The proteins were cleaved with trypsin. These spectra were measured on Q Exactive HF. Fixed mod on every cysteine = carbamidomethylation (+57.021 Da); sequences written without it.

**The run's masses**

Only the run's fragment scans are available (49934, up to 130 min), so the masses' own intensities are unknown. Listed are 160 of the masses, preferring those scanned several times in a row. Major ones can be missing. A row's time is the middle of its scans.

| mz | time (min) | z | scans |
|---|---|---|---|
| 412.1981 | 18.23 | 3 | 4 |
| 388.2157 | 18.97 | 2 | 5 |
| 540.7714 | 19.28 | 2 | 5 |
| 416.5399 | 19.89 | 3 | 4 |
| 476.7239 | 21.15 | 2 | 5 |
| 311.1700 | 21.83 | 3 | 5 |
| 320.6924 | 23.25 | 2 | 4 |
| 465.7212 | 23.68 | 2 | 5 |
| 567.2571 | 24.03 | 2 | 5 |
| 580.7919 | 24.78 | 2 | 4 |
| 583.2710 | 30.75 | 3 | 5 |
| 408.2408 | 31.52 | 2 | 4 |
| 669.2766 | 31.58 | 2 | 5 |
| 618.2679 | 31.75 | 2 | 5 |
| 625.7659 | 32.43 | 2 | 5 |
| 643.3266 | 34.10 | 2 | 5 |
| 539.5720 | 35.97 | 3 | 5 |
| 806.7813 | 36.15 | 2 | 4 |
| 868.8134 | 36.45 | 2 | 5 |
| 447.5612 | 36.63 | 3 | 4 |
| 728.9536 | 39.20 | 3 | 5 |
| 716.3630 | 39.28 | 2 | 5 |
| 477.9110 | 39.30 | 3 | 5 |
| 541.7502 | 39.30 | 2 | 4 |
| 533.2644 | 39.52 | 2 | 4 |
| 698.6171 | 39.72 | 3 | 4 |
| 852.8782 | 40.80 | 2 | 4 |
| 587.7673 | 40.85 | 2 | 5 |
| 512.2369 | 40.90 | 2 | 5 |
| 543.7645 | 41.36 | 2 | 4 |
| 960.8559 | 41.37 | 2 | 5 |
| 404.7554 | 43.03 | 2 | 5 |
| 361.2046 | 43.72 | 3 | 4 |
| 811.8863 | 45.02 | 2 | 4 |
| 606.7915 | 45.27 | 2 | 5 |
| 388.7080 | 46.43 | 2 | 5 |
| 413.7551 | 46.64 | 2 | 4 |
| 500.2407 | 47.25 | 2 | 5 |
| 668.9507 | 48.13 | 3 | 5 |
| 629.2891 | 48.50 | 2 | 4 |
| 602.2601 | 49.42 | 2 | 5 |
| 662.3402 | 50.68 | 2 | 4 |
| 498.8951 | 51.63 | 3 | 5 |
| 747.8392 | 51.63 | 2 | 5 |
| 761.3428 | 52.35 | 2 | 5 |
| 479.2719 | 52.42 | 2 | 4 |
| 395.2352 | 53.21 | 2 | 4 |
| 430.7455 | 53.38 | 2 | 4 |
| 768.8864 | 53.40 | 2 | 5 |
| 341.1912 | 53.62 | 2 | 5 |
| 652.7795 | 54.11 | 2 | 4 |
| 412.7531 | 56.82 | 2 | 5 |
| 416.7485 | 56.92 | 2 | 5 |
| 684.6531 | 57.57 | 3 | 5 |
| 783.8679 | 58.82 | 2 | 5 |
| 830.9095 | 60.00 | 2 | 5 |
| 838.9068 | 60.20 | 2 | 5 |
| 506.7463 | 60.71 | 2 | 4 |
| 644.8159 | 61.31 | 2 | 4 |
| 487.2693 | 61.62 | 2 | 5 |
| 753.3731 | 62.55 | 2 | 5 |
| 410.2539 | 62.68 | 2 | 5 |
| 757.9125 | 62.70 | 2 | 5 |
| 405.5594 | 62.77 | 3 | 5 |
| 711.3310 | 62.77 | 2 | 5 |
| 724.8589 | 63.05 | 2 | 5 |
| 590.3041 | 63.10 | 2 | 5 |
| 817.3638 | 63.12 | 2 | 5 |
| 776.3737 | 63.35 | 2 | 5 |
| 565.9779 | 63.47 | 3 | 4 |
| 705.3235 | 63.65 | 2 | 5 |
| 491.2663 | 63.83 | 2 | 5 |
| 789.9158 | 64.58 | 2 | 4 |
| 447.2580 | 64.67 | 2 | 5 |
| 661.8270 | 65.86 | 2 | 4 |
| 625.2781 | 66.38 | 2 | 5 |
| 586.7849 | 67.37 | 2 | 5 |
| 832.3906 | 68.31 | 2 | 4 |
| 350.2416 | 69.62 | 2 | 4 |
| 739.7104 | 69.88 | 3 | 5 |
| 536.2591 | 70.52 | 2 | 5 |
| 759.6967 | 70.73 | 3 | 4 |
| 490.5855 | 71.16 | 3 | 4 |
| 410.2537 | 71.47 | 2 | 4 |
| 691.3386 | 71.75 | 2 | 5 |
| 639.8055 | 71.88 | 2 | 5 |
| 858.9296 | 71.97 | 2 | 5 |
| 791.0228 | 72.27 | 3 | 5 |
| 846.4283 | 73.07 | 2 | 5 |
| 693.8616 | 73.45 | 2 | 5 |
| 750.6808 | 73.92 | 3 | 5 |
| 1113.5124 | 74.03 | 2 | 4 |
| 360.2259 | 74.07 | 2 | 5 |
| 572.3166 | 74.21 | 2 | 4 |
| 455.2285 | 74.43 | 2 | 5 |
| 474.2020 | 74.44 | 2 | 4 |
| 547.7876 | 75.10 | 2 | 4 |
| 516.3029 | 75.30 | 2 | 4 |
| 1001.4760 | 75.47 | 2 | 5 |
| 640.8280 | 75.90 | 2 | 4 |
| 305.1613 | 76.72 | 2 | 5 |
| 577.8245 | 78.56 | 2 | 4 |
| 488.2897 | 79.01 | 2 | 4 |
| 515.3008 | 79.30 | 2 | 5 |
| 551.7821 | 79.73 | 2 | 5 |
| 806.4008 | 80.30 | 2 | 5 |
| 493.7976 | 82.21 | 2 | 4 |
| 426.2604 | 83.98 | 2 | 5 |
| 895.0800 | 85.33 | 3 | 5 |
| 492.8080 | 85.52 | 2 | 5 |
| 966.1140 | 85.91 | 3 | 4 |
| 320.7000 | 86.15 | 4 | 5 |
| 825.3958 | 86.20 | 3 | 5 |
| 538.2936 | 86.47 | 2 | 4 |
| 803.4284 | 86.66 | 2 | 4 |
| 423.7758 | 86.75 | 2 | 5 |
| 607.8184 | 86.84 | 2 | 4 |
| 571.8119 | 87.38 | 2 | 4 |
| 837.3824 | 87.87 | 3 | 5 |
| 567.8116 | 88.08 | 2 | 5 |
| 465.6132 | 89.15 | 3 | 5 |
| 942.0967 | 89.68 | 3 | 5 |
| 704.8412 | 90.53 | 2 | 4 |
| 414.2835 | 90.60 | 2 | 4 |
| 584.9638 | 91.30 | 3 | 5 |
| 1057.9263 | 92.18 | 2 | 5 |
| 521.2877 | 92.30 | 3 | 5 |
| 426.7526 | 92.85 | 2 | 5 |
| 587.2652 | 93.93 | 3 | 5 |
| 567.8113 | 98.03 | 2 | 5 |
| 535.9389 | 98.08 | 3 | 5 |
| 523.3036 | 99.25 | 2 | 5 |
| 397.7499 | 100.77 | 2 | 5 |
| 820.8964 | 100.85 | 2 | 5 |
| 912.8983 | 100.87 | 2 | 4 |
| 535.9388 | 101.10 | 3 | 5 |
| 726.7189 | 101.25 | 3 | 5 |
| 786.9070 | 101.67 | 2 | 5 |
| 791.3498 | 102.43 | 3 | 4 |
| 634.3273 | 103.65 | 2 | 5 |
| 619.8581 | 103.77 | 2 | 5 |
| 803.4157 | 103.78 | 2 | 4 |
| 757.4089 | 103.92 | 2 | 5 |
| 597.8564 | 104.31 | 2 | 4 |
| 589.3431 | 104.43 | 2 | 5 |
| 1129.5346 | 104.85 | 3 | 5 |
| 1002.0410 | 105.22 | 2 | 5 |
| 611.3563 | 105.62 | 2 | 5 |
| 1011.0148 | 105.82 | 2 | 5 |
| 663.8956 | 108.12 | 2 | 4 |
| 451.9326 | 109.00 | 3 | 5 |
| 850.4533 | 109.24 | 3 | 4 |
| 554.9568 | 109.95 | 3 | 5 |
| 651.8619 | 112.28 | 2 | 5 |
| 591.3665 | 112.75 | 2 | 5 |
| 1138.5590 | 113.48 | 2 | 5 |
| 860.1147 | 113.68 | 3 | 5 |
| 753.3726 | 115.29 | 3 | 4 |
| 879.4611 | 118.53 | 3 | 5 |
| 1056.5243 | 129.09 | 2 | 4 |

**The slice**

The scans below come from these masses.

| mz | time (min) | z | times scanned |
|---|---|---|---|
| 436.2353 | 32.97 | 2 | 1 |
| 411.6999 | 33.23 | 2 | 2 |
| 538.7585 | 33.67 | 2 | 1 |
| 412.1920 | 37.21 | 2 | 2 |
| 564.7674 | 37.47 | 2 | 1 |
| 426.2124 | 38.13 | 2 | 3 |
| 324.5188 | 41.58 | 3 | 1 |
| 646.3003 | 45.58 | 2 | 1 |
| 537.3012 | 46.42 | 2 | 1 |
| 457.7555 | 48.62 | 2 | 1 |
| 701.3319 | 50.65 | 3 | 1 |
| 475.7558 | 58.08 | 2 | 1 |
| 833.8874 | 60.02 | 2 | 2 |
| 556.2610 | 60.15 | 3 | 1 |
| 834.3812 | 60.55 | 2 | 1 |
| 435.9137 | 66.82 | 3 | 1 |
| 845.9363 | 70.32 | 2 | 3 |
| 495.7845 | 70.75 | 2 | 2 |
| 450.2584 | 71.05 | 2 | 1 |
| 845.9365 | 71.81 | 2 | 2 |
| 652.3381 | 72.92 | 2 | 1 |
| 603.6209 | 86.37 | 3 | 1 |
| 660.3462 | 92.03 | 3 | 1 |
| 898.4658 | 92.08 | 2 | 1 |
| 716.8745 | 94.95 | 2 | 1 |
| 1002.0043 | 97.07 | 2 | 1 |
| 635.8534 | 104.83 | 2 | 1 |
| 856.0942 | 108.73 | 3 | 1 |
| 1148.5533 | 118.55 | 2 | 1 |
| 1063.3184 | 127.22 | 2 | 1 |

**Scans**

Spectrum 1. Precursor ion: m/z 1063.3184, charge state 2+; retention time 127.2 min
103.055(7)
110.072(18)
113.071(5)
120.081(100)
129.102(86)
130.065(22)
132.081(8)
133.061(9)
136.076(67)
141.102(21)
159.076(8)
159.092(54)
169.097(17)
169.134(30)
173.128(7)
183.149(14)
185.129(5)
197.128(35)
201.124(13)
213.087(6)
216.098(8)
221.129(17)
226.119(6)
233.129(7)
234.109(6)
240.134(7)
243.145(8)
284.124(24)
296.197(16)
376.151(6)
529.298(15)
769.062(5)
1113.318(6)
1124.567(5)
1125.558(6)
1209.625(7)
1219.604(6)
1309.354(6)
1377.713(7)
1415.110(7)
Marked peaks: none made
Leading candidate: none found

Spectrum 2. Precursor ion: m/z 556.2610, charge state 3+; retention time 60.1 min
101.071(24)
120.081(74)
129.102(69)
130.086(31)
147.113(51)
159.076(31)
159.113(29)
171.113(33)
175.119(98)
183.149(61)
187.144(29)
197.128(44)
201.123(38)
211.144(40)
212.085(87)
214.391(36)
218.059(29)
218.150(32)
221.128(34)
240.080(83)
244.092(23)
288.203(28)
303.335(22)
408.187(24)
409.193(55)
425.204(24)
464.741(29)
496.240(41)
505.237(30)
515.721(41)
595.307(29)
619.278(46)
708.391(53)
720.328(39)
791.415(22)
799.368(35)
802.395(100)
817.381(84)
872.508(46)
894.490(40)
Marked peaks: 175.119 -> y1 +R, 505.237 -> y4 +NTD, 619.278 -> y5 +N, 720.328 -> y6 +T, 817.381 -> y7 +P, 409.193 -> y7++, 159.076 -> b2 +TG, 799.368 -> y7-H2O, 101.071 -> immonium Q, 120.081 -> immonium F
Leading candidate: TGLTFDQSPTNNTDR
How sure: highly likely, 90%
Runners-up: -

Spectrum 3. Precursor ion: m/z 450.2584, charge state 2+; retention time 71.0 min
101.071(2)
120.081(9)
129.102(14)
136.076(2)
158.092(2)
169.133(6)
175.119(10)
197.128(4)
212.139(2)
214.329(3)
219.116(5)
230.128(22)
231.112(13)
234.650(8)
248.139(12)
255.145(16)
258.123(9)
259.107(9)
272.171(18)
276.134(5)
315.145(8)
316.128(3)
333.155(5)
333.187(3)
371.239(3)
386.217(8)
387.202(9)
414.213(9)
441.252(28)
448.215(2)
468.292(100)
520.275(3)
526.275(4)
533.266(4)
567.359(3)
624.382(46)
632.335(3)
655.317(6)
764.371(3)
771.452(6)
Marked peaks: 175.119 -> y1 +R, 272.171 -> y2 +P, 371.239 -> y3 +V, 468.292 -> y4 +P, 234.650 -> y4++, 567.359 -> y5 +V, 624.382 -> y6 +G, 771.452 -> y7 +F, 276.134 -> b2 +QF, 333.155 -> b3 +G, 158.092 -> y1-NH3, 255.145 -> y2-NH3, 258.123 -> b2-H2O, 259.107 -> b2-NH3, 315.145 -> b3-H2O, 316.128 -> b3-NH3, 414.213 -> b4-H2O, 101.071 -> a1, 248.139 -> a2, 441.252 -> prec-H2O++, 169.133 -> internal-VP-CO, 197.128 -> internal-VP, 120.081 -> immonium F
Leading candidate: QFGVPVPR
How sure: almost certain, 99%
Runners-up: -

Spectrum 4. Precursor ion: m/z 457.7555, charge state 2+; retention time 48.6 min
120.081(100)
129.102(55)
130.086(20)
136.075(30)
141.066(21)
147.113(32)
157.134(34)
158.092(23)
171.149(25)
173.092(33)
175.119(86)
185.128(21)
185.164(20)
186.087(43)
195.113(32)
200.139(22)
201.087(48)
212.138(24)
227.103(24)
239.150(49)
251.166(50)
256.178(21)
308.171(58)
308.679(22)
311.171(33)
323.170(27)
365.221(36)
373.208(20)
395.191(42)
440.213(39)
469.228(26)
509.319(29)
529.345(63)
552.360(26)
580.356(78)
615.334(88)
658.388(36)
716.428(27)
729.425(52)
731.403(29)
Marked peaks: 175.119 -> y1 +R, 529.345 -> y4 +LQL, 658.388 -> y5 +E, 729.425 -> y6 +A, 186.087 -> b2 +AN, 158.092 -> a2
Leading candidate: ANAELQLR
How sure: highly likely, 85%
Runners-up: -

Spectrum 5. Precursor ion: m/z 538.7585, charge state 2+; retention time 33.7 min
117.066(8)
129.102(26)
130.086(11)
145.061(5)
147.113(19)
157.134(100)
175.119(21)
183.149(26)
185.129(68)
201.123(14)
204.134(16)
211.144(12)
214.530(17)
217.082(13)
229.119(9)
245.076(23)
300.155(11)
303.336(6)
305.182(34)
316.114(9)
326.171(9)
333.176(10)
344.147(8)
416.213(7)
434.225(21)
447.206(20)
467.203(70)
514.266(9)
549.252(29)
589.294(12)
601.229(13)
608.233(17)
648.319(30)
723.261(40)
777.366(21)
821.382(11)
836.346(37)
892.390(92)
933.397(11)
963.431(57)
Marked peaks: 147.113 -> y1 +K, 305.182 -> y3 +SA, 434.225 -> y4 +E, 549.252 -> y5 +D, 648.319 -> y6 +V, 777.366 -> y7 +E, 892.390 -> y8 +D, 963.431 -> y9 +A, 185.129 -> b2 +LA, 300.155 -> b3 +D, 129.102 -> y1-H2O, 130.086 -> y1-NH3, 201.123 -> y2-NH3, 416.213 -> y4-H2O, 157.134 -> a2, 217.082 -> internal-ES, 229.119 -> internal-EV, 245.076 -> internal-DE, 316.114 -> internal-ADE, 344.147 -> internal-DEV
Leading candidate: LADEVDESAK
How sure: almost certain, 99%
Runners-up: -

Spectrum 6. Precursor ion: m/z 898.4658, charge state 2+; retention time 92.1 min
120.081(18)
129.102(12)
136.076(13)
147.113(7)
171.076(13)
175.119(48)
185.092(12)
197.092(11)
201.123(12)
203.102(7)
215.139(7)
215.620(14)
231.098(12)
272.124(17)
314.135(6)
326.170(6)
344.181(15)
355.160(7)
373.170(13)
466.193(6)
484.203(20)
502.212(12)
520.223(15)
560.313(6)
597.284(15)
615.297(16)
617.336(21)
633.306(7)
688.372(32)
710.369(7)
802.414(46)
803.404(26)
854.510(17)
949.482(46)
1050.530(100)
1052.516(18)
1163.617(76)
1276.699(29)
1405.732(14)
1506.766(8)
Marked peaks: 175.119 -> y1 +R, 560.313 -> y5, 617.336 -> y6 +G, 688.372 -> y7 +A, 802.414 -> y8 +N, 949.482 -> y9 +F, 1050.530 -> y10 +T, 1163.617 -> y11 +L, 1276.699 -> y12 +L, 1405.732 -> y13 +E, 520.223 -> b5, 633.306 -> b6 +L, 171.076 -> b2-H2O, 272.124 -> b3-H2O, 373.170 -> b4-H2O, 502.212 -> b5-H2O, 615.297 -> b6-H2O, 185.092 -> internal-TT-H2O, 203.102 -> internal-TT, 215.139 -> internal-LT, 231.098 -> internal-TE, 326.170 -> internal-TEL-H2O, 344.181 -> internal-TEL, 120.081 -> immonium F
Leading candidate: TSTTELLTFNAGSVAQR
How sure: almost certain, 98%
Runners-up: -

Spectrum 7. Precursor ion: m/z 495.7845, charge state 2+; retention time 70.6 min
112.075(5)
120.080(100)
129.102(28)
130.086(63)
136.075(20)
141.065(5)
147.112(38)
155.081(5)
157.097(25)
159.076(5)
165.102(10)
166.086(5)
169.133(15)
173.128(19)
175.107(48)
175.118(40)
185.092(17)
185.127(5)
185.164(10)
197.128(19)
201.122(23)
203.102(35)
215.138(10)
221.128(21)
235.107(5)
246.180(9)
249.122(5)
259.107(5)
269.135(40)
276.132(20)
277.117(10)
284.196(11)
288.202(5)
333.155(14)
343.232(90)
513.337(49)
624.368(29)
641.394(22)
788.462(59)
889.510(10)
Marked peaks: 147.112 -> y1 +K, 246.180 -> y2 +V, 343.232 -> y3 +P, 513.337 -> y5 +GL, 641.394 -> y6 +Q, 788.462 -> y7 +F, 889.510 -> y8 +T, 203.102 -> b2 +TT, 129.102 -> y1-H2O, 130.086 -> y1-NH3, 624.368 -> y6-NH3, 185.092 -> b2-H2O, 175.107 -> a2, 169.133 -> internal-PV-CO, 197.128 -> internal-PV, 221.128 -> internal-TF-CO, 249.122 -> internal-TF, 276.132 -> internal-FQ, 333.155 -> internal-FQG, 120.080 -> immonium F
Leading candidate: TTFQGLPVK
How sure: almost certain, 99%
Runners-up: -

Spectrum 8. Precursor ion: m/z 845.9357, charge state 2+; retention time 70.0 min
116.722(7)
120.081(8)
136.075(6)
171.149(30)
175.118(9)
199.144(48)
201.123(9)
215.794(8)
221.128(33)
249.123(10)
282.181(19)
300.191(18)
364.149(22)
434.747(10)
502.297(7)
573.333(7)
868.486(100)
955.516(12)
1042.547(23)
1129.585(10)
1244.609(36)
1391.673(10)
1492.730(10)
Marked peaks: 502.297 -> y4, 573.333 -> y5 +A, 868.486 -> y8 +PPT, 434.747 -> y8++, 955.516 -> y9 +S, 1042.547 -> y10 +S, 1129.585 -> y11 +S, 1244.609 -> y12 +N(deam), 1391.673 -> y13 +F, 1492.730 -> y14 +T, 199.144 -> b2 +VV, 300.191 -> b3 +T, 282.181 -> b3-H2O, 171.149 -> a2, 201.123 -> internal-VT, 221.128 -> internal-TF-CO, 249.123 -> internal-TF, 364.149 -> internal-TFN(deam), 120.081 -> immonium F
Leading candidate: VVTFN(deam)SSSPPTANQLK
How sure: almost certain, 99%
Runners-up: -

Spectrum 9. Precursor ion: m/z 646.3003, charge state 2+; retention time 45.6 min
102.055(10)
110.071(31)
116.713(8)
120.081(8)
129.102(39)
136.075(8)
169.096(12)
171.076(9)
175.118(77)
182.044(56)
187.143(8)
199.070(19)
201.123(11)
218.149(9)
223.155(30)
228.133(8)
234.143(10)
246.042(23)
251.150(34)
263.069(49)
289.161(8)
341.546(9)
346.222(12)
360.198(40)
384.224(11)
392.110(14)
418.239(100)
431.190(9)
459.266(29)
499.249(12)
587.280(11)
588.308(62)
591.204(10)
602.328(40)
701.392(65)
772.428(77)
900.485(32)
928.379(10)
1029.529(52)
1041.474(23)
Marked peaks: none made
Leading candidate: no peptide assigned

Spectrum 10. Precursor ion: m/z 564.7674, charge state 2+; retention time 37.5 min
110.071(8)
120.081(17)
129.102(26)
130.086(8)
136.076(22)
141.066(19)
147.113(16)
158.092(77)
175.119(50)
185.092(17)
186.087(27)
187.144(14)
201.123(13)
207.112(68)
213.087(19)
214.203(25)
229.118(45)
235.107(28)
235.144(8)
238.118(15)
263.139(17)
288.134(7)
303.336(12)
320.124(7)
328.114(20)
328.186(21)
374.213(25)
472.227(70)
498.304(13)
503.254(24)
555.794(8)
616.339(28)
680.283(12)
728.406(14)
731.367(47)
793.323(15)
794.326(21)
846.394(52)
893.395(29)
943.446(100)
Marked peaks: 175.119 -> y1 +R, 374.213 -> y3 +AQ, 503.254 -> y4 +E, 616.339 -> y5 +L, 731.367 -> y6 +D, 846.394 -> y7 +D, 943.446 -> y8 +P, 472.227 -> y8++, 186.087 -> b2 +NA, 158.092 -> a2, 185.092 -> internal-PD-CO, 201.123 -> internal-DL-CO, 213.087 -> internal-PD, 229.118 -> internal-DL, 328.114 -> internal-PDD
Leading candidate: NAPDDLEAQR
How sure: almost certain, 99%
Runners-up: -

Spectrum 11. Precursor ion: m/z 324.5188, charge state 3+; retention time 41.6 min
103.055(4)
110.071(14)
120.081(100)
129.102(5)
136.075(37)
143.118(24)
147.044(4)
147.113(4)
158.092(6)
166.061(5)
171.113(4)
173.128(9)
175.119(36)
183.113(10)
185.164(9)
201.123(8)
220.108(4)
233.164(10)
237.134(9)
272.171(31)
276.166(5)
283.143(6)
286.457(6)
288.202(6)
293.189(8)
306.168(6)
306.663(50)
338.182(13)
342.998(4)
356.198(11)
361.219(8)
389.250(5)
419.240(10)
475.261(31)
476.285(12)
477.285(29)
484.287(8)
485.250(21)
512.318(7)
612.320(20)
Marked peaks: 175.119 -> y1 +R, 361.219 -> y3 +SV, 475.261 -> y4 +N, 612.320 -> y5 +H, 306.663 -> y5++, 356.198 -> y6++ +V, 306.168 -> b5++, 158.092 -> y1-NH3, 233.164 -> a2, 237.134 -> internal-VH, 110.071 -> immonium H, 120.081 -> immonium F
Leading candidate: FLVHNSVR
How sure: almost certain, 99%
Runners-up: -

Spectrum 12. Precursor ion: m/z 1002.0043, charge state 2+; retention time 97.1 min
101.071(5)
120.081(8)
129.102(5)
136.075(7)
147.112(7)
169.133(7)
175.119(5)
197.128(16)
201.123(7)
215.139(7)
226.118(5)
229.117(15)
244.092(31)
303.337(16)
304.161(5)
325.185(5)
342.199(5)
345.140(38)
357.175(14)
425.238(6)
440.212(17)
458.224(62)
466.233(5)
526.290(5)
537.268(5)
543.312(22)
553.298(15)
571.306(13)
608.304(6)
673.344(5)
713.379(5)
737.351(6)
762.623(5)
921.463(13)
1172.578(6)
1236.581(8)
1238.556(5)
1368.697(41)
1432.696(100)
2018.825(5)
Marked peaks: 147.112 -> y1 +K, 466.233 -> y4 +M(ox)AT, 537.268 -> y5 +A, 608.304 -> y6 +A, 737.351 -> y7 +E, 921.463 -> y9 +AL, 1236.581 -> y12 +DAE, 1432.696 -> y14 +PV, 215.139 -> b2 +LT, 458.224 -> b4 +QD, 571.306 -> b5 +L, 129.102 -> y1-H2O, 1172.578 -> y12-CH4SO, 1368.697 -> y14-CH4SO, 197.128 -> b2-H2O, 325.185 -> b3-H2O, 440.212 -> b4-H2O, 553.298 -> b5-H2O, 543.312 -> a5, 201.123 -> internal-DL-CO, 229.117 -> internal-DL, 244.092 -> internal-QD, 345.140 -> internal-TQD, 357.175 -> internal-QDL, 425.238 -> internal-DLPV, 101.071 -> immonium Q
Leading candidate: LTQDLPVDAEALEAAM(ox)ATK
How sure: almost certain, 99%
Runners-up: -

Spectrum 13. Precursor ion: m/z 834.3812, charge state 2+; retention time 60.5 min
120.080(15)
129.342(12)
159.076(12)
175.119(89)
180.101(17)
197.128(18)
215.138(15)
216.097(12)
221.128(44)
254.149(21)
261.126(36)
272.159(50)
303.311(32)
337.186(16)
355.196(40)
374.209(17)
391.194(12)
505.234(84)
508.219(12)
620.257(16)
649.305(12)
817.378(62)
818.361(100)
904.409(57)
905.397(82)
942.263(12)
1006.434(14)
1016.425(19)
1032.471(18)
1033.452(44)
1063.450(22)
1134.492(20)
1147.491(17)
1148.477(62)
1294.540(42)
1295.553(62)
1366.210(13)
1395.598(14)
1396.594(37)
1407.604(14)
Compared with scan 2, the neutral mass is about 0.99 Da heavier. Shared peaks include scan 2's b2, y1 and y4. Moved by the same mass: that scan's y5 to 620.257, y7 to 818.361.
Marked peaks: 175.119 -> y1 +R, 391.194 -> y3 +TD, 505.234 -> y4 +N, 620.257 -> y5 +N(deam), 818.361 -> y7 +PT, 905.397 -> y8 +S, 1033.452 -> y9 +Q, 1148.477 -> y10 +D, 1295.553 -> y11 +F, 1396.594 -> y12 +T, 159.076 -> b2 +TG, 272.159 -> b3 +L, 1016.425 -> y9-NH3, 508.219 -> y9-H2O++, 254.149 -> b3-H2O, 355.196 -> b4-H2O, 197.128 -> internal-LT-H2O, 215.138 -> internal-LT, 216.097 -> internal-QS, 120.080 -> immonium F
Leading candidate: TGLTFDQSPTN(deam)NTDR
How sure: highly likely, 90%
Runners-up: TGLTFDQSPTNN(deam)TDR, less likely, 10%
The doubt is over which residue is modified.

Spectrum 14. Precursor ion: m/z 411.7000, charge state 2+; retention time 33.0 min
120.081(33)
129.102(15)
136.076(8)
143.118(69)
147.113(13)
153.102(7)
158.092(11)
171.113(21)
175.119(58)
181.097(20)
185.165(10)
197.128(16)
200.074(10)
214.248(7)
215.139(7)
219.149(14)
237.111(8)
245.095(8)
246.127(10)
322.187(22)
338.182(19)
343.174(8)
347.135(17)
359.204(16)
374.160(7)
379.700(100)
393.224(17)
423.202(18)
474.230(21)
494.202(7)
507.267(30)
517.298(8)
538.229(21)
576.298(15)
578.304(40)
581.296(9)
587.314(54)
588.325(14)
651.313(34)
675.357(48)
Marked peaks: 175.119 -> y1 +R, 322.187 -> y2 +F, 393.224 -> y3 +A, 507.267 -> y4 +N, 578.304 -> y5 +A, 675.357 -> y6 +P, 338.182 -> y6++, 245.095 -> b2 +M(ox)P, 158.092 -> y1-NH3, 181.097 -> b2-CH4SO, 379.700 -> prec-CH4SO++, 120.081 -> immonium F
Leading candidate: M(ox)PANAFR
How sure: almost certain, 99%
Runners-up: -

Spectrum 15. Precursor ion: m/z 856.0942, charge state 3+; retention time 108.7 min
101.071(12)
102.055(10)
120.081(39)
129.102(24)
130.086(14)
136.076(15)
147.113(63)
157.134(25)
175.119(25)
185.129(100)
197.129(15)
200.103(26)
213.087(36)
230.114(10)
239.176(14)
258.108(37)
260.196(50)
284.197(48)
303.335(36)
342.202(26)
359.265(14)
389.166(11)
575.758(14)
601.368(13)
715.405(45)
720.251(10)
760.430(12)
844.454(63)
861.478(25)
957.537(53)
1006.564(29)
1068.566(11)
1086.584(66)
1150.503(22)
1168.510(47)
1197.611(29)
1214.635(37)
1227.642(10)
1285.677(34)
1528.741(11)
Marked peaks: 147.113 -> y1 +K, 260.196 -> y2 +L, 359.265 -> y3 +V, 601.368 -> y5 +NQ, 715.405 -> y6 +N, 844.454 -> y7 +E, 957.537 -> y8 +L, 1086.584 -> y9 +E, 1214.635 -> y10 +Q, 1285.677 -> y11 +A, 185.129 -> b2 +IA, 284.197 -> b3 +V, 1168.510 -> b11, 129.102 -> y1-H2O, 130.086 -> y1-NH3, 1068.566 -> y9-H2O, 1197.611 -> y10-NH3, 1150.503 -> b11-H2O, 157.134 -> a2, 200.103 -> internal-AQ, 230.114 -> internal-QE-CO, 258.108 -> internal-QE, 101.071 -> immonium Q, 102.055 -> immonium E, 120.081 -> immonium F
Leading candidate: IAVFGSDM(ox)TTEIAQELENNQVLK
How sure: almost certain, 99%
Runners-up: -

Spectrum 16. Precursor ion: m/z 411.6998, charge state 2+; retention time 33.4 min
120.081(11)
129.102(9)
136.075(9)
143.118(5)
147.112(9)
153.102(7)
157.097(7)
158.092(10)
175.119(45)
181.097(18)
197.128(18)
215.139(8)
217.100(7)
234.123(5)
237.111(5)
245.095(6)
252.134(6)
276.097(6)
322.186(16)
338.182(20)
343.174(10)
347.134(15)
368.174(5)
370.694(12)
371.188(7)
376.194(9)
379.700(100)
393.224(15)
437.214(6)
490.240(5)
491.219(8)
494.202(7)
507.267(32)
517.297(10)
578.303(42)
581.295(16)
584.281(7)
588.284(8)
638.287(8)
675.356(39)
The same precursor as scan 14 and at about the same time. The peaks in common include that scan's b2, y1, y2, y3, y4, y5, y6 and y6++.
Marked peaks: 175.119 -> y1 +R, 322.186 -> y2 +F, 393.224 -> y3 +A, 507.267 -> y4 +N, 578.303 -> y5 +A, 675.356 -> y6 +P, 338.182 -> y6++, 245.095 -> b2 +M(ox)P, 158.092 -> y1-NH3, 376.194 -> y3-NH3, 490.240 -> y4-NH3, 181.097 -> b2-CH4SO, 252.134 -> b3-CH4SO, 437.214 -> b5-CH4SO, 584.281 -> b6-CH4SO, 217.100 -> a2, 379.700 -> prec-CH4SO++, 120.081 -> immonium F
Leading candidate: M(ox)PANAFR
How sure: almost certain, 99%
Runners-up: -

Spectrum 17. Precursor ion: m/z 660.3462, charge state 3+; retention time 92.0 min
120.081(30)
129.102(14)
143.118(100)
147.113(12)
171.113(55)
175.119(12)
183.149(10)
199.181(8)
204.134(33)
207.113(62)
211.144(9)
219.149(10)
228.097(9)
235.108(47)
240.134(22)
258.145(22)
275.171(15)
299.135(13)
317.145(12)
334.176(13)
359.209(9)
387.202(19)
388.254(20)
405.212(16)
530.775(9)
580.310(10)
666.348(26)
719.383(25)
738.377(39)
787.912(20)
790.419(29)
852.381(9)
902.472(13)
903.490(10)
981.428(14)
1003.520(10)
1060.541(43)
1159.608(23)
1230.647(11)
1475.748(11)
Marked peaks: 147.113 -> y1 +K, 204.134 -> y2 +G, 275.171 -> y3 +A, 388.254 -> y4 +L, 666.348 -> y6 +YD, 902.472 -> y8 +HV, 1003.520 -> y9 +T, 1060.541 -> y10 +G, 530.775 -> y10++, 1159.608 -> y11 +V, 580.310 -> y11++, 1230.647 -> y12 +A, 1475.748 -> y15 +GST, 738.377 -> y15++, 787.912 -> y16++ +V, 171.113 -> b2 +AV, 258.145 -> b3 +S, 405.212 -> b4 +F, 129.102 -> y1-H2O, 240.134 -> b3-H2O, 387.202 -> b4-H2O, 143.118 -> a2, 207.113 -> internal-SF-CO, 235.108 -> internal-SF, 317.145 -> internal-GSTA, 334.176 -> internal-VSF, 120.081 -> immonium F
Leading candidate: AVSFVGSTAVGTHVYDLAGK
How sure: almost certain, 99%
Runners-up: -
Likely interfering peptide: ADEAHSIGAEPLAGYLNPR (3+, m/z 661.00): 175.119 -> y1, 719.383 -> y6, 790.419 -> y7, 852.381 -> b9, 981.428 -> b10

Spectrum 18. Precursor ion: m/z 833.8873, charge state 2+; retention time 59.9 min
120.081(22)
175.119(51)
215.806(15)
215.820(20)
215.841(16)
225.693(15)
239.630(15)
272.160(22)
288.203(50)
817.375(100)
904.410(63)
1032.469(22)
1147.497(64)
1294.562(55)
Compared with scan 13, this peptide measures about 0.99 Da lighter. Recurring here: that scan's b3 and y1. Moved by the same mass: that scan's y7 to 817.375, y8 to 904.410, y9 to 1032.469, y10 to 1147.497, y11 to 1294.562.
Marked peaks: 175.119 -> y1 +R, 817.375 -> y7, 904.410 -> y8 +S, 1032.469 -> y9 +Q, 1147.497 -> y10 +D, 1294.562 -> y11 +F, 272.160 -> b3 +TGL, 120.081 -> immonium F
Leading candidate: TGLTFDQSPTNNTDR
How sure: almost certain, 99%
Runners-up: -

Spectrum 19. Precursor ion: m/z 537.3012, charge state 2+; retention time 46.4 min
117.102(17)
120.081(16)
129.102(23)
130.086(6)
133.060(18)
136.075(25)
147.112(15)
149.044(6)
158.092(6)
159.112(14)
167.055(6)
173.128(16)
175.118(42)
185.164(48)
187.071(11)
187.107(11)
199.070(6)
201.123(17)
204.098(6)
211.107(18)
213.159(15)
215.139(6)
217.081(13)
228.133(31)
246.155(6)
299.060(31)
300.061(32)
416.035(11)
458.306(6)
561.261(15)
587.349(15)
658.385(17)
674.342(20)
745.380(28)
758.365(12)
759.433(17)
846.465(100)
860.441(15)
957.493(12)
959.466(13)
Marked peaks: 175.118 -> y1 +R, 246.155 -> y2 +A, 458.306 -> y4 +LV, 587.349 -> y5 +E, 658.385 -> y6 +A, 759.433 -> y7 +T, 846.465 -> y8 +S, 228.133 -> b2 +VQ, 158.092 -> y1-NH3, 957.493 -> y9-NH3, 211.107 -> b2-NH3
Leading candidate: VQSTAELVAR
How sure: almost certain, 99%
Runners-up: -

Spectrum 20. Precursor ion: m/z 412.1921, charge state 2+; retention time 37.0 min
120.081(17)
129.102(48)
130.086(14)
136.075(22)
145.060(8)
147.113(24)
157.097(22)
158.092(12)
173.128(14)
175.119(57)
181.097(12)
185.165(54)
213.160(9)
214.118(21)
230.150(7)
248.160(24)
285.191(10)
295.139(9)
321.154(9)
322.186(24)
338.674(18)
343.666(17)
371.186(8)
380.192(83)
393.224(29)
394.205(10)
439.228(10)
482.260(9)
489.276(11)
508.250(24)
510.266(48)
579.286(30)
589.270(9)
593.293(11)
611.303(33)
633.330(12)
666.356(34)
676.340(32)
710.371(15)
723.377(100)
Against scan 14, the neutral mass is about 0.98 Da heavier. Shared peaks include scan 14's y1, y2 and y3. Moved by the same mass, divided by the ion's charge: scan 14's y4 to 508.250, y5 to 579.286, y6 to 676.340, y6++ to 338.674.
Marked peaks: 175.119 -> y1 +R, 322.186 -> y2 +F, 393.224 -> y3 +A, 508.250 -> y4 +N(deam), 579.286 -> y5 +A, 676.340 -> y6 +P, 338.674 -> y6++, 158.092 -> y1-NH3, 181.097 -> b2-CH4SO, 380.192 -> prec-CH4SO++, 120.081 -> immonium F
Leading candidate: M(ox)PAN(deam)AFR
How sure: almost certain, 98%
Runners-up: -

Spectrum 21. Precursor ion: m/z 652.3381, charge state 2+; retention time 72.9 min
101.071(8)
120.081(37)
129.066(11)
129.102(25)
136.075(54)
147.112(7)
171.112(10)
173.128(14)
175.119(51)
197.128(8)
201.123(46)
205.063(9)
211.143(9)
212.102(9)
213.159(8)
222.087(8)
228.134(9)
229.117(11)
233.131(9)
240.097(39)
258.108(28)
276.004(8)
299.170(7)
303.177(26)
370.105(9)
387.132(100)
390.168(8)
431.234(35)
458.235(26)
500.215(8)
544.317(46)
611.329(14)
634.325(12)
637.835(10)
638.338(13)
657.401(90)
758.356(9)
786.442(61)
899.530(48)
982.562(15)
Marked peaks: 175.119 -> y1 +R, 303.177 -> y2 +Q, 431.234 -> y3 +Q, 544.317 -> y4 +L, 657.401 -> y5 +L, 786.442 -> y6 +E, 899.530 -> y7 +L, 258.108 -> b2 +EQ, 982.562 -> y8-CH4SO, 240.097 -> b2-H2O, 387.132 -> b3-H2O, 500.215 -> b4-H2O, 390.168 -> internal-M(ox)LE, 101.071 -> immonium Q
Leading candidate: EQM(ox)LELLQQR
How sure: almost certain, 99%
Runners-up: -

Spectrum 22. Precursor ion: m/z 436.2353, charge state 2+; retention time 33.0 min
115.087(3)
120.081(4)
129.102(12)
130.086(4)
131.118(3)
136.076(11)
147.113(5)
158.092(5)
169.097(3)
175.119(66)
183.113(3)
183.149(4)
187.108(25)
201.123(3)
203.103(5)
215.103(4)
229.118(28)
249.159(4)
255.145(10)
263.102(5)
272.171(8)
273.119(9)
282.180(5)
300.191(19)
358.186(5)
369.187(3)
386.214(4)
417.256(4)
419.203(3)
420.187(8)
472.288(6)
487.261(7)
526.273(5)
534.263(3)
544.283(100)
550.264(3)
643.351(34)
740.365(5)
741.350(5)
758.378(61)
Marked peaks: 175.119 -> y1 +R, 272.171 -> y2 +P, 386.214 -> y3 +N, 487.261 -> y4 +T, 544.283 -> y5 +G, 643.351 -> y6 +V, 758.378 -> y7 +N(deam), 229.118 -> b2 +LN(deam), 158.092 -> y1-NH3, 255.145 -> y2-NH3, 369.187 -> y3-NH3, 526.273 -> y5-H2O, 740.365 -> y7-H2O, 741.350 -> y7-NH3, 201.123 -> a2, 300.191 -> a3, 187.108 -> internal-N(deam)V-CO, 215.103 -> internal-N(deam)V, 273.119 -> internal-GTN
Leading candidate: LN(deam)VGTNPR
How sure: almost certain, 99%
Runners-up: -

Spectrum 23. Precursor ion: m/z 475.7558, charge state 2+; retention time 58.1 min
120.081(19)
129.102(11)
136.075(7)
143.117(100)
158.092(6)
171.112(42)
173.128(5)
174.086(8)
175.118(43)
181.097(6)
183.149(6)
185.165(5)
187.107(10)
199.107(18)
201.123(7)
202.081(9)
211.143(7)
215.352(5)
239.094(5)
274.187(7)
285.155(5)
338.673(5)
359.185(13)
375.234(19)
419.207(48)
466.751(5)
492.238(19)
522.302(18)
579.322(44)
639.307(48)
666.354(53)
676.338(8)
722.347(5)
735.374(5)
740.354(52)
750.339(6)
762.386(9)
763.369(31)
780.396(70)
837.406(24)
Marked peaks: 175.118 -> y1 +R, 274.187 -> y2 +V, 375.234 -> y3 +T, 522.302 -> y4 +F, 579.322 -> y5 +G, 666.354 -> y6 +S, 780.396 -> y7 +N, 171.112 -> b2 +GL, 285.155 -> b3 +N, 158.092 -> y1-NH3, 762.386 -> y7-H2O, 763.369 -> y7-NH3, 143.117 -> a2, 466.751 -> prec-H2O++, 173.128 -> internal-TV-CO, 174.086 -> internal-NS-CO, 201.123 -> internal-TV, 202.081 -> internal-NS, 120.081 -> immonium F
Leading candidate: GLNSGFTVR
How sure: almost certain, 99%
Runners-up: -

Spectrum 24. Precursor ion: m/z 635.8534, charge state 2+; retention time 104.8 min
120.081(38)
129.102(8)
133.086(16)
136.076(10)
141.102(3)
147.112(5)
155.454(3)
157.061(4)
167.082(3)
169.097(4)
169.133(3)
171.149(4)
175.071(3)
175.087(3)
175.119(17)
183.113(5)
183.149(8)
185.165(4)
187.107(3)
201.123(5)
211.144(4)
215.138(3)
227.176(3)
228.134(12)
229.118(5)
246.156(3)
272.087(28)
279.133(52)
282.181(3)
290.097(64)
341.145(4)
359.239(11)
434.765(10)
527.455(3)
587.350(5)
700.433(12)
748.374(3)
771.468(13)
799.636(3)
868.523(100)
Marked peaks: 175.119 -> y1 +R, 246.156 -> y2 +A, 359.239 -> y3 +L, 587.350 -> y5 +ID, 700.433 -> y6 +L, 771.468 -> y7 +A, 868.523 -> y8 +P, 434.765 -> y8++, 175.071 -> b2 +SS, 290.097 -> b3 +D, 157.061 -> b2-H2O, 272.087 -> b3-H2O, 141.102 -> internal-PA-CO, 169.097 -> internal-PA, 183.149 -> internal-LP-CO, 201.123 -> internal-DL-CO, 211.144 -> internal-LP, 227.176 -> internal-LI, 229.118 -> internal-DL, 282.181 -> internal-LPA
Leading candidate: SSDLPALIDLAR
How sure: almost certain, 99%
Runners-up: -

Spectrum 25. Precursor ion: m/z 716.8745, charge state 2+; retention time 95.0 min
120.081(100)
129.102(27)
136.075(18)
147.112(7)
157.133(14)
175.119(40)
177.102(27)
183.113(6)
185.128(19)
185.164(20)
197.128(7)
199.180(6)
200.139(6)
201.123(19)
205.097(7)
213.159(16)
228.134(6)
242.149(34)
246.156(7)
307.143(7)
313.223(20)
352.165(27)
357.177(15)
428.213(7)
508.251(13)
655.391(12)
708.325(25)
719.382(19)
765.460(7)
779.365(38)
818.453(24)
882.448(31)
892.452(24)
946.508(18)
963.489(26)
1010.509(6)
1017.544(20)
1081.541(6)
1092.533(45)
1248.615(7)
Marked peaks: 175.119 -> y1 +R, 508.251 -> y4 +GFE, 708.325 -> y6 +AE, 779.365 -> y7 +A, 892.452 -> y8 +I, 963.489 -> y9 +A, 1092.533 -> y10 +E, 1248.615 -> y12 +GV, 185.128 -> b2 +LA, 242.149 -> b3 +G, 157.133 -> a2, 177.102 -> internal-GF-CO, 205.097 -> internal-GF, 228.134 -> internal-AGV, 357.177 -> internal-AGVE, 120.081 -> immonium F
Leading candidate: LAGVEAIAAEGFER
How sure: almost certain, 99%
Runners-up: -

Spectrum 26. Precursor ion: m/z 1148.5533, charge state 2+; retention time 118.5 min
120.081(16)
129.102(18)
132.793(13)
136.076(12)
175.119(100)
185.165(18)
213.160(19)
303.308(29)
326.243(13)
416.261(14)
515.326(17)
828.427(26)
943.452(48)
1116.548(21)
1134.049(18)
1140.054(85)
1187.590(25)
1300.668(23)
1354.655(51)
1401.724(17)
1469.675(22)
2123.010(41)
Marked peaks: 175.119 -> y1 +R, 416.261 -> y4 +AAV, 515.326 -> y5 +V, 1116.548 -> y10, 1187.590 -> y11 +A, 1300.668 -> y12 +L, 1401.724 -> y13 +T, 1140.054 -> prec-NH3++, 120.081 -> immonium F
Leading candidate: FATEGLM(ox)Q(deam)TLADELEDVAAVR
How sure: highly likely, 90%
Runners-up: -

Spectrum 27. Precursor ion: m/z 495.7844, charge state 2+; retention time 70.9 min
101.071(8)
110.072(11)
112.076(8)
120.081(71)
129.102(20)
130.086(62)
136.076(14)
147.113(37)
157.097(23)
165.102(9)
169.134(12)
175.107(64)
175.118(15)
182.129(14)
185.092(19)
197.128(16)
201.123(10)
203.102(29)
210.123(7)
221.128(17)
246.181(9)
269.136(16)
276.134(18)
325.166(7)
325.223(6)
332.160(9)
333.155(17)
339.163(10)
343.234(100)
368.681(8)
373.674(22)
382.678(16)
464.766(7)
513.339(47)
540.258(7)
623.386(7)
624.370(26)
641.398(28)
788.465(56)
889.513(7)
The same precursor as scan 7 and at about the same time. Recurring here: that scan's b2, y1, y2, y3, y5, y6, y7 and y8.
Marked peaks: 147.113 -> y1 +K, 246.181 -> y2 +V, 343.234 -> y3 +P, 513.339 -> y5 +GL, 641.398 -> y6 +Q, 788.465 -> y7 +F, 889.513 -> y8 +T, 203.102 -> b2 +TT, 129.102 -> y1-H2O, 130.086 -> y1-NH3, 325.223 -> y3-H2O, 624.370 -> y6-NH3, 185.092 -> b2-H2O, 332.160 -> b3-H2O, 175.107 -> a2, 169.134 -> internal-PV-CO, 197.128 -> internal-PV, 276.134 -> internal-FQ, 333.155 -> internal-FQG, 101.071 -> immonium Q, 120.081 -> immonium F
Leading candidate: TTFQGLPVK
How sure: almost certain, 99%
Runners-up: -

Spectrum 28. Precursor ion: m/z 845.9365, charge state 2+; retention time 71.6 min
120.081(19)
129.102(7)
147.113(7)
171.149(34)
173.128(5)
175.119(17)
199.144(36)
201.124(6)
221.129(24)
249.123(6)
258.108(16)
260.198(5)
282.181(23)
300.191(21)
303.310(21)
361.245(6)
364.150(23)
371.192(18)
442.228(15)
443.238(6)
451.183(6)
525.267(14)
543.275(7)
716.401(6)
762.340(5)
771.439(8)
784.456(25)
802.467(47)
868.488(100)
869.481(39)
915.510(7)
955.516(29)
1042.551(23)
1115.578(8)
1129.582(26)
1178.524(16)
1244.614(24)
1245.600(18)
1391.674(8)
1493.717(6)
The same precursor as scan 8, but 2 min later. Shared peaks include scan 8's b2, b3, y8, y9, y10, y11, y12 and y13.
Marked peaks: 147.113 -> y1 +K, 260.198 -> y2 +L, 771.439 -> y7, 868.488 -> y8 +P, 955.516 -> y9 +S, 1042.551 -> y10 +S, 1129.582 -> y11 +S, 1244.614 -> y12 +N(deam), 1391.674 -> y13 +F, 199.144 -> b2 +VV, 300.191 -> b3 +T, 129.102 -> y1-H2O, 282.181 -> b3-H2O, 171.149 -> a2, 173.128 -> internal-VT-CO, 201.124 -> internal-VT, 221.129 -> internal-TF-CO, 249.123 -> internal-TF, 364.150 -> internal-TFN(deam), 451.183 -> internal-TFN(deam)S, 120.081 -> immonium F
Leading candidate: VVTFN(deam)SSSPPTANQLK
How sure: highly likely, 90%
Runners-up: -

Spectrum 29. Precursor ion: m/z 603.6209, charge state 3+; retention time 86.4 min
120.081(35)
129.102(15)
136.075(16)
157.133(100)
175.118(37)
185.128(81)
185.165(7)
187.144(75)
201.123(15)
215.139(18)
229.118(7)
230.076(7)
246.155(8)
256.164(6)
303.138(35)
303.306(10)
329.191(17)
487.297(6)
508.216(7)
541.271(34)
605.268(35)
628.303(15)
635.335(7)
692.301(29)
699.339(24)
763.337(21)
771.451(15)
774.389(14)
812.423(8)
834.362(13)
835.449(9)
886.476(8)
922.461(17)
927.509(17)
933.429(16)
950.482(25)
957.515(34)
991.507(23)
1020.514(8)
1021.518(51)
Marked peaks: 175.118 -> y1 +R, 508.216 -> y4 +DAM(ox), 605.268 -> y5 +P, 303.138 -> y5++, 692.301 -> y6 +S, 763.337 -> y7 +A, 230.076 -> b3 +GGD, 834.362 -> b8, 933.429 -> b9 +V, 329.191 -> y3-CH4SO, 541.271 -> y5-CH4SO, 628.303 -> y6-CH4SO, 699.339 -> y7-CH4SO, 812.423 -> y8-CH4SO, 136.075 -> immonium Y
Leading candidate: GGDLNYDVVIASPDAM(ox)R
How sure: almost certain, 99%
Runners-up: -

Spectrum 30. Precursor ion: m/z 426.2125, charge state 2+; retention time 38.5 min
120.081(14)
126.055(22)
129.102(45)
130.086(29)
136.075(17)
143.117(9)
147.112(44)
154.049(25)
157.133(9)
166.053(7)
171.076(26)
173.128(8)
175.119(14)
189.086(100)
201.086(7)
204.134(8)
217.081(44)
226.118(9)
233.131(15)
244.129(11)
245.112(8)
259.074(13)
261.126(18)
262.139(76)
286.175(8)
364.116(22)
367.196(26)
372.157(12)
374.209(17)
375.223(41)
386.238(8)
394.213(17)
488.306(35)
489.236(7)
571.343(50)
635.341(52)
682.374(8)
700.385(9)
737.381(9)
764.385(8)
Marked peaks: 147.112 -> y1 +K, 375.223 -> y3 +EV, 488.306 -> y4 +L, 364.116 -> b3 +M(ox)ES, 129.102 -> y1-H2O, 130.086 -> y1-NH3, 259.074 -> b2-H2O, 394.213 -> prec-CH4SO++
Leading candidate: M(ox)ESLEVK
How sure: about even, 40%
Runners-up: -

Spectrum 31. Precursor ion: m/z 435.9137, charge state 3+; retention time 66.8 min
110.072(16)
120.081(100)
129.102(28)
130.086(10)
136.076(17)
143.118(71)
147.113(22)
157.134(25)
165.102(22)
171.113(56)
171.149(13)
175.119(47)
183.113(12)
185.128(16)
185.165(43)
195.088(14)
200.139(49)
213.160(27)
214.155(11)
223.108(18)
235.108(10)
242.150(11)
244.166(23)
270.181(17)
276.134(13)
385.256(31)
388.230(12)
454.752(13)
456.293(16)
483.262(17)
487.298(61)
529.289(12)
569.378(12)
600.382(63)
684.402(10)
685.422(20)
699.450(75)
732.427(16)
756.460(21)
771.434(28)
Marked peaks: 175.119 -> y1 +R, 385.256 -> y3 +PL, 456.293 -> y4 +A, 569.378 -> y5 +I, 684.402 -> y6 +D, 771.434 -> y7 +S, 454.752 -> y8++ +H, 483.262 -> y9++ +G, 200.139 -> a2, 110.072 -> immonium H
Leading candidate: NIIGHSDIAPLR
How sure: almost certain, 99%
Runners-up: -

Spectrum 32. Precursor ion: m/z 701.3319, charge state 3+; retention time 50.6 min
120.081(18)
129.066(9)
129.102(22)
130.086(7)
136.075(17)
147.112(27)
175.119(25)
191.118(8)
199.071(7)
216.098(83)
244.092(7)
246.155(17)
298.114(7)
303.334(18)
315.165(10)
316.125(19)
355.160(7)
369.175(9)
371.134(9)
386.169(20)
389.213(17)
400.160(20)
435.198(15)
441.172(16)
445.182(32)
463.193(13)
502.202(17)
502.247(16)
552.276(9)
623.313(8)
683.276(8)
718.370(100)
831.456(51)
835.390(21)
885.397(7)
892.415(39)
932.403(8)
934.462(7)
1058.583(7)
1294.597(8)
Marked peaks: 147.112 -> y1 +K, 389.213 -> y3 +NQ, 552.276 -> y4 +Y, 623.313 -> y5 +A, 835.390 -> y7 +PD, 892.415 -> y8 +G, 1294.597 -> y12, 216.098 -> b2 +TN, 315.165 -> b3 +V, 129.102 -> y1-H2O, 130.086 -> y1-NH3, 885.397 -> y17-H2O++, 199.071 -> b2-NH3, 369.175 -> internal-VGPD, 441.172 -> internal-HTDS, 136.075 -> immonium Y
Leading candidate: TNVEVAGHTDSVGPDAYNQK
How sure: highly likely, 90%
Runners-up: -

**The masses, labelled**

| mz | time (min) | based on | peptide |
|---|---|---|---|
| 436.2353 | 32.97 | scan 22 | LN(deam)VGTNPR |
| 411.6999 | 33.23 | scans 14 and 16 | M(ox)PANAFR |
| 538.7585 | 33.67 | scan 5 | LADEVDESAK |
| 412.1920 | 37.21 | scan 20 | M(ox)PAN(deam)AFR |
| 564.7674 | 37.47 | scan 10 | NAPDDLEAQR |
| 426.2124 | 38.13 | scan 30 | M(ox)ESLEVK (only a guess) |
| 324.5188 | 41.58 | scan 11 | FLVHNSVR |
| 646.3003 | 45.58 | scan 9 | unknown |
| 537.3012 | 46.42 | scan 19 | VQSTAELVAR |
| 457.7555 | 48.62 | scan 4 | ANAELQLR |
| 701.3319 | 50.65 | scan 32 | TNVEVAGHTDSVGPDAYNQK |
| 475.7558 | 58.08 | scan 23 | GLNSGFTVR |
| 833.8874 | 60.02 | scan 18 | TGLTFDQSPTNNTDR |
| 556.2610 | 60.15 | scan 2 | TGLTFDQSPTNNTDR |
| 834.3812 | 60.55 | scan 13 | TGLTFDQSPTN(deam)NTDR (site uncertain) |
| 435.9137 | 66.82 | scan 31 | NIIGHSDIAPLR |
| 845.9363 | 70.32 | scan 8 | VVTFN(deam)SSSPPTANQLK |
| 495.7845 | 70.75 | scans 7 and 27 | TTFQGLPVK |
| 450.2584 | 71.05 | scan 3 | QFGVPVPR |
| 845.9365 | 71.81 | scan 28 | VVTFN(deam)SSSPPTANQLK |
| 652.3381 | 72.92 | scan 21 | EQM(ox)LELLQQR |
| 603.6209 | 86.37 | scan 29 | GGDLNYDVVIASPDAM(ox)R |
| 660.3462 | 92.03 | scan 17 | AVSFVGSTAVGTHVYDLAGK |
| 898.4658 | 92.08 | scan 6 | TSTTELLTFNAGSVAQR |
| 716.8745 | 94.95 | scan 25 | LAGVEAIAAEGFER |
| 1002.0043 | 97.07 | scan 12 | LTQDLPVDAEALEAAM(ox)ATK |
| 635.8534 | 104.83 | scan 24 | SSDLPALIDLAR |
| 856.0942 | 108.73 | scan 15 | IAVFGSDM(ox)TTEIAQELENNQVLK |
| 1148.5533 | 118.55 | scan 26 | FATEGLM(ox)Q(deam)TLADELEDVAAVR |
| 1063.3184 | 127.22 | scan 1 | unknown |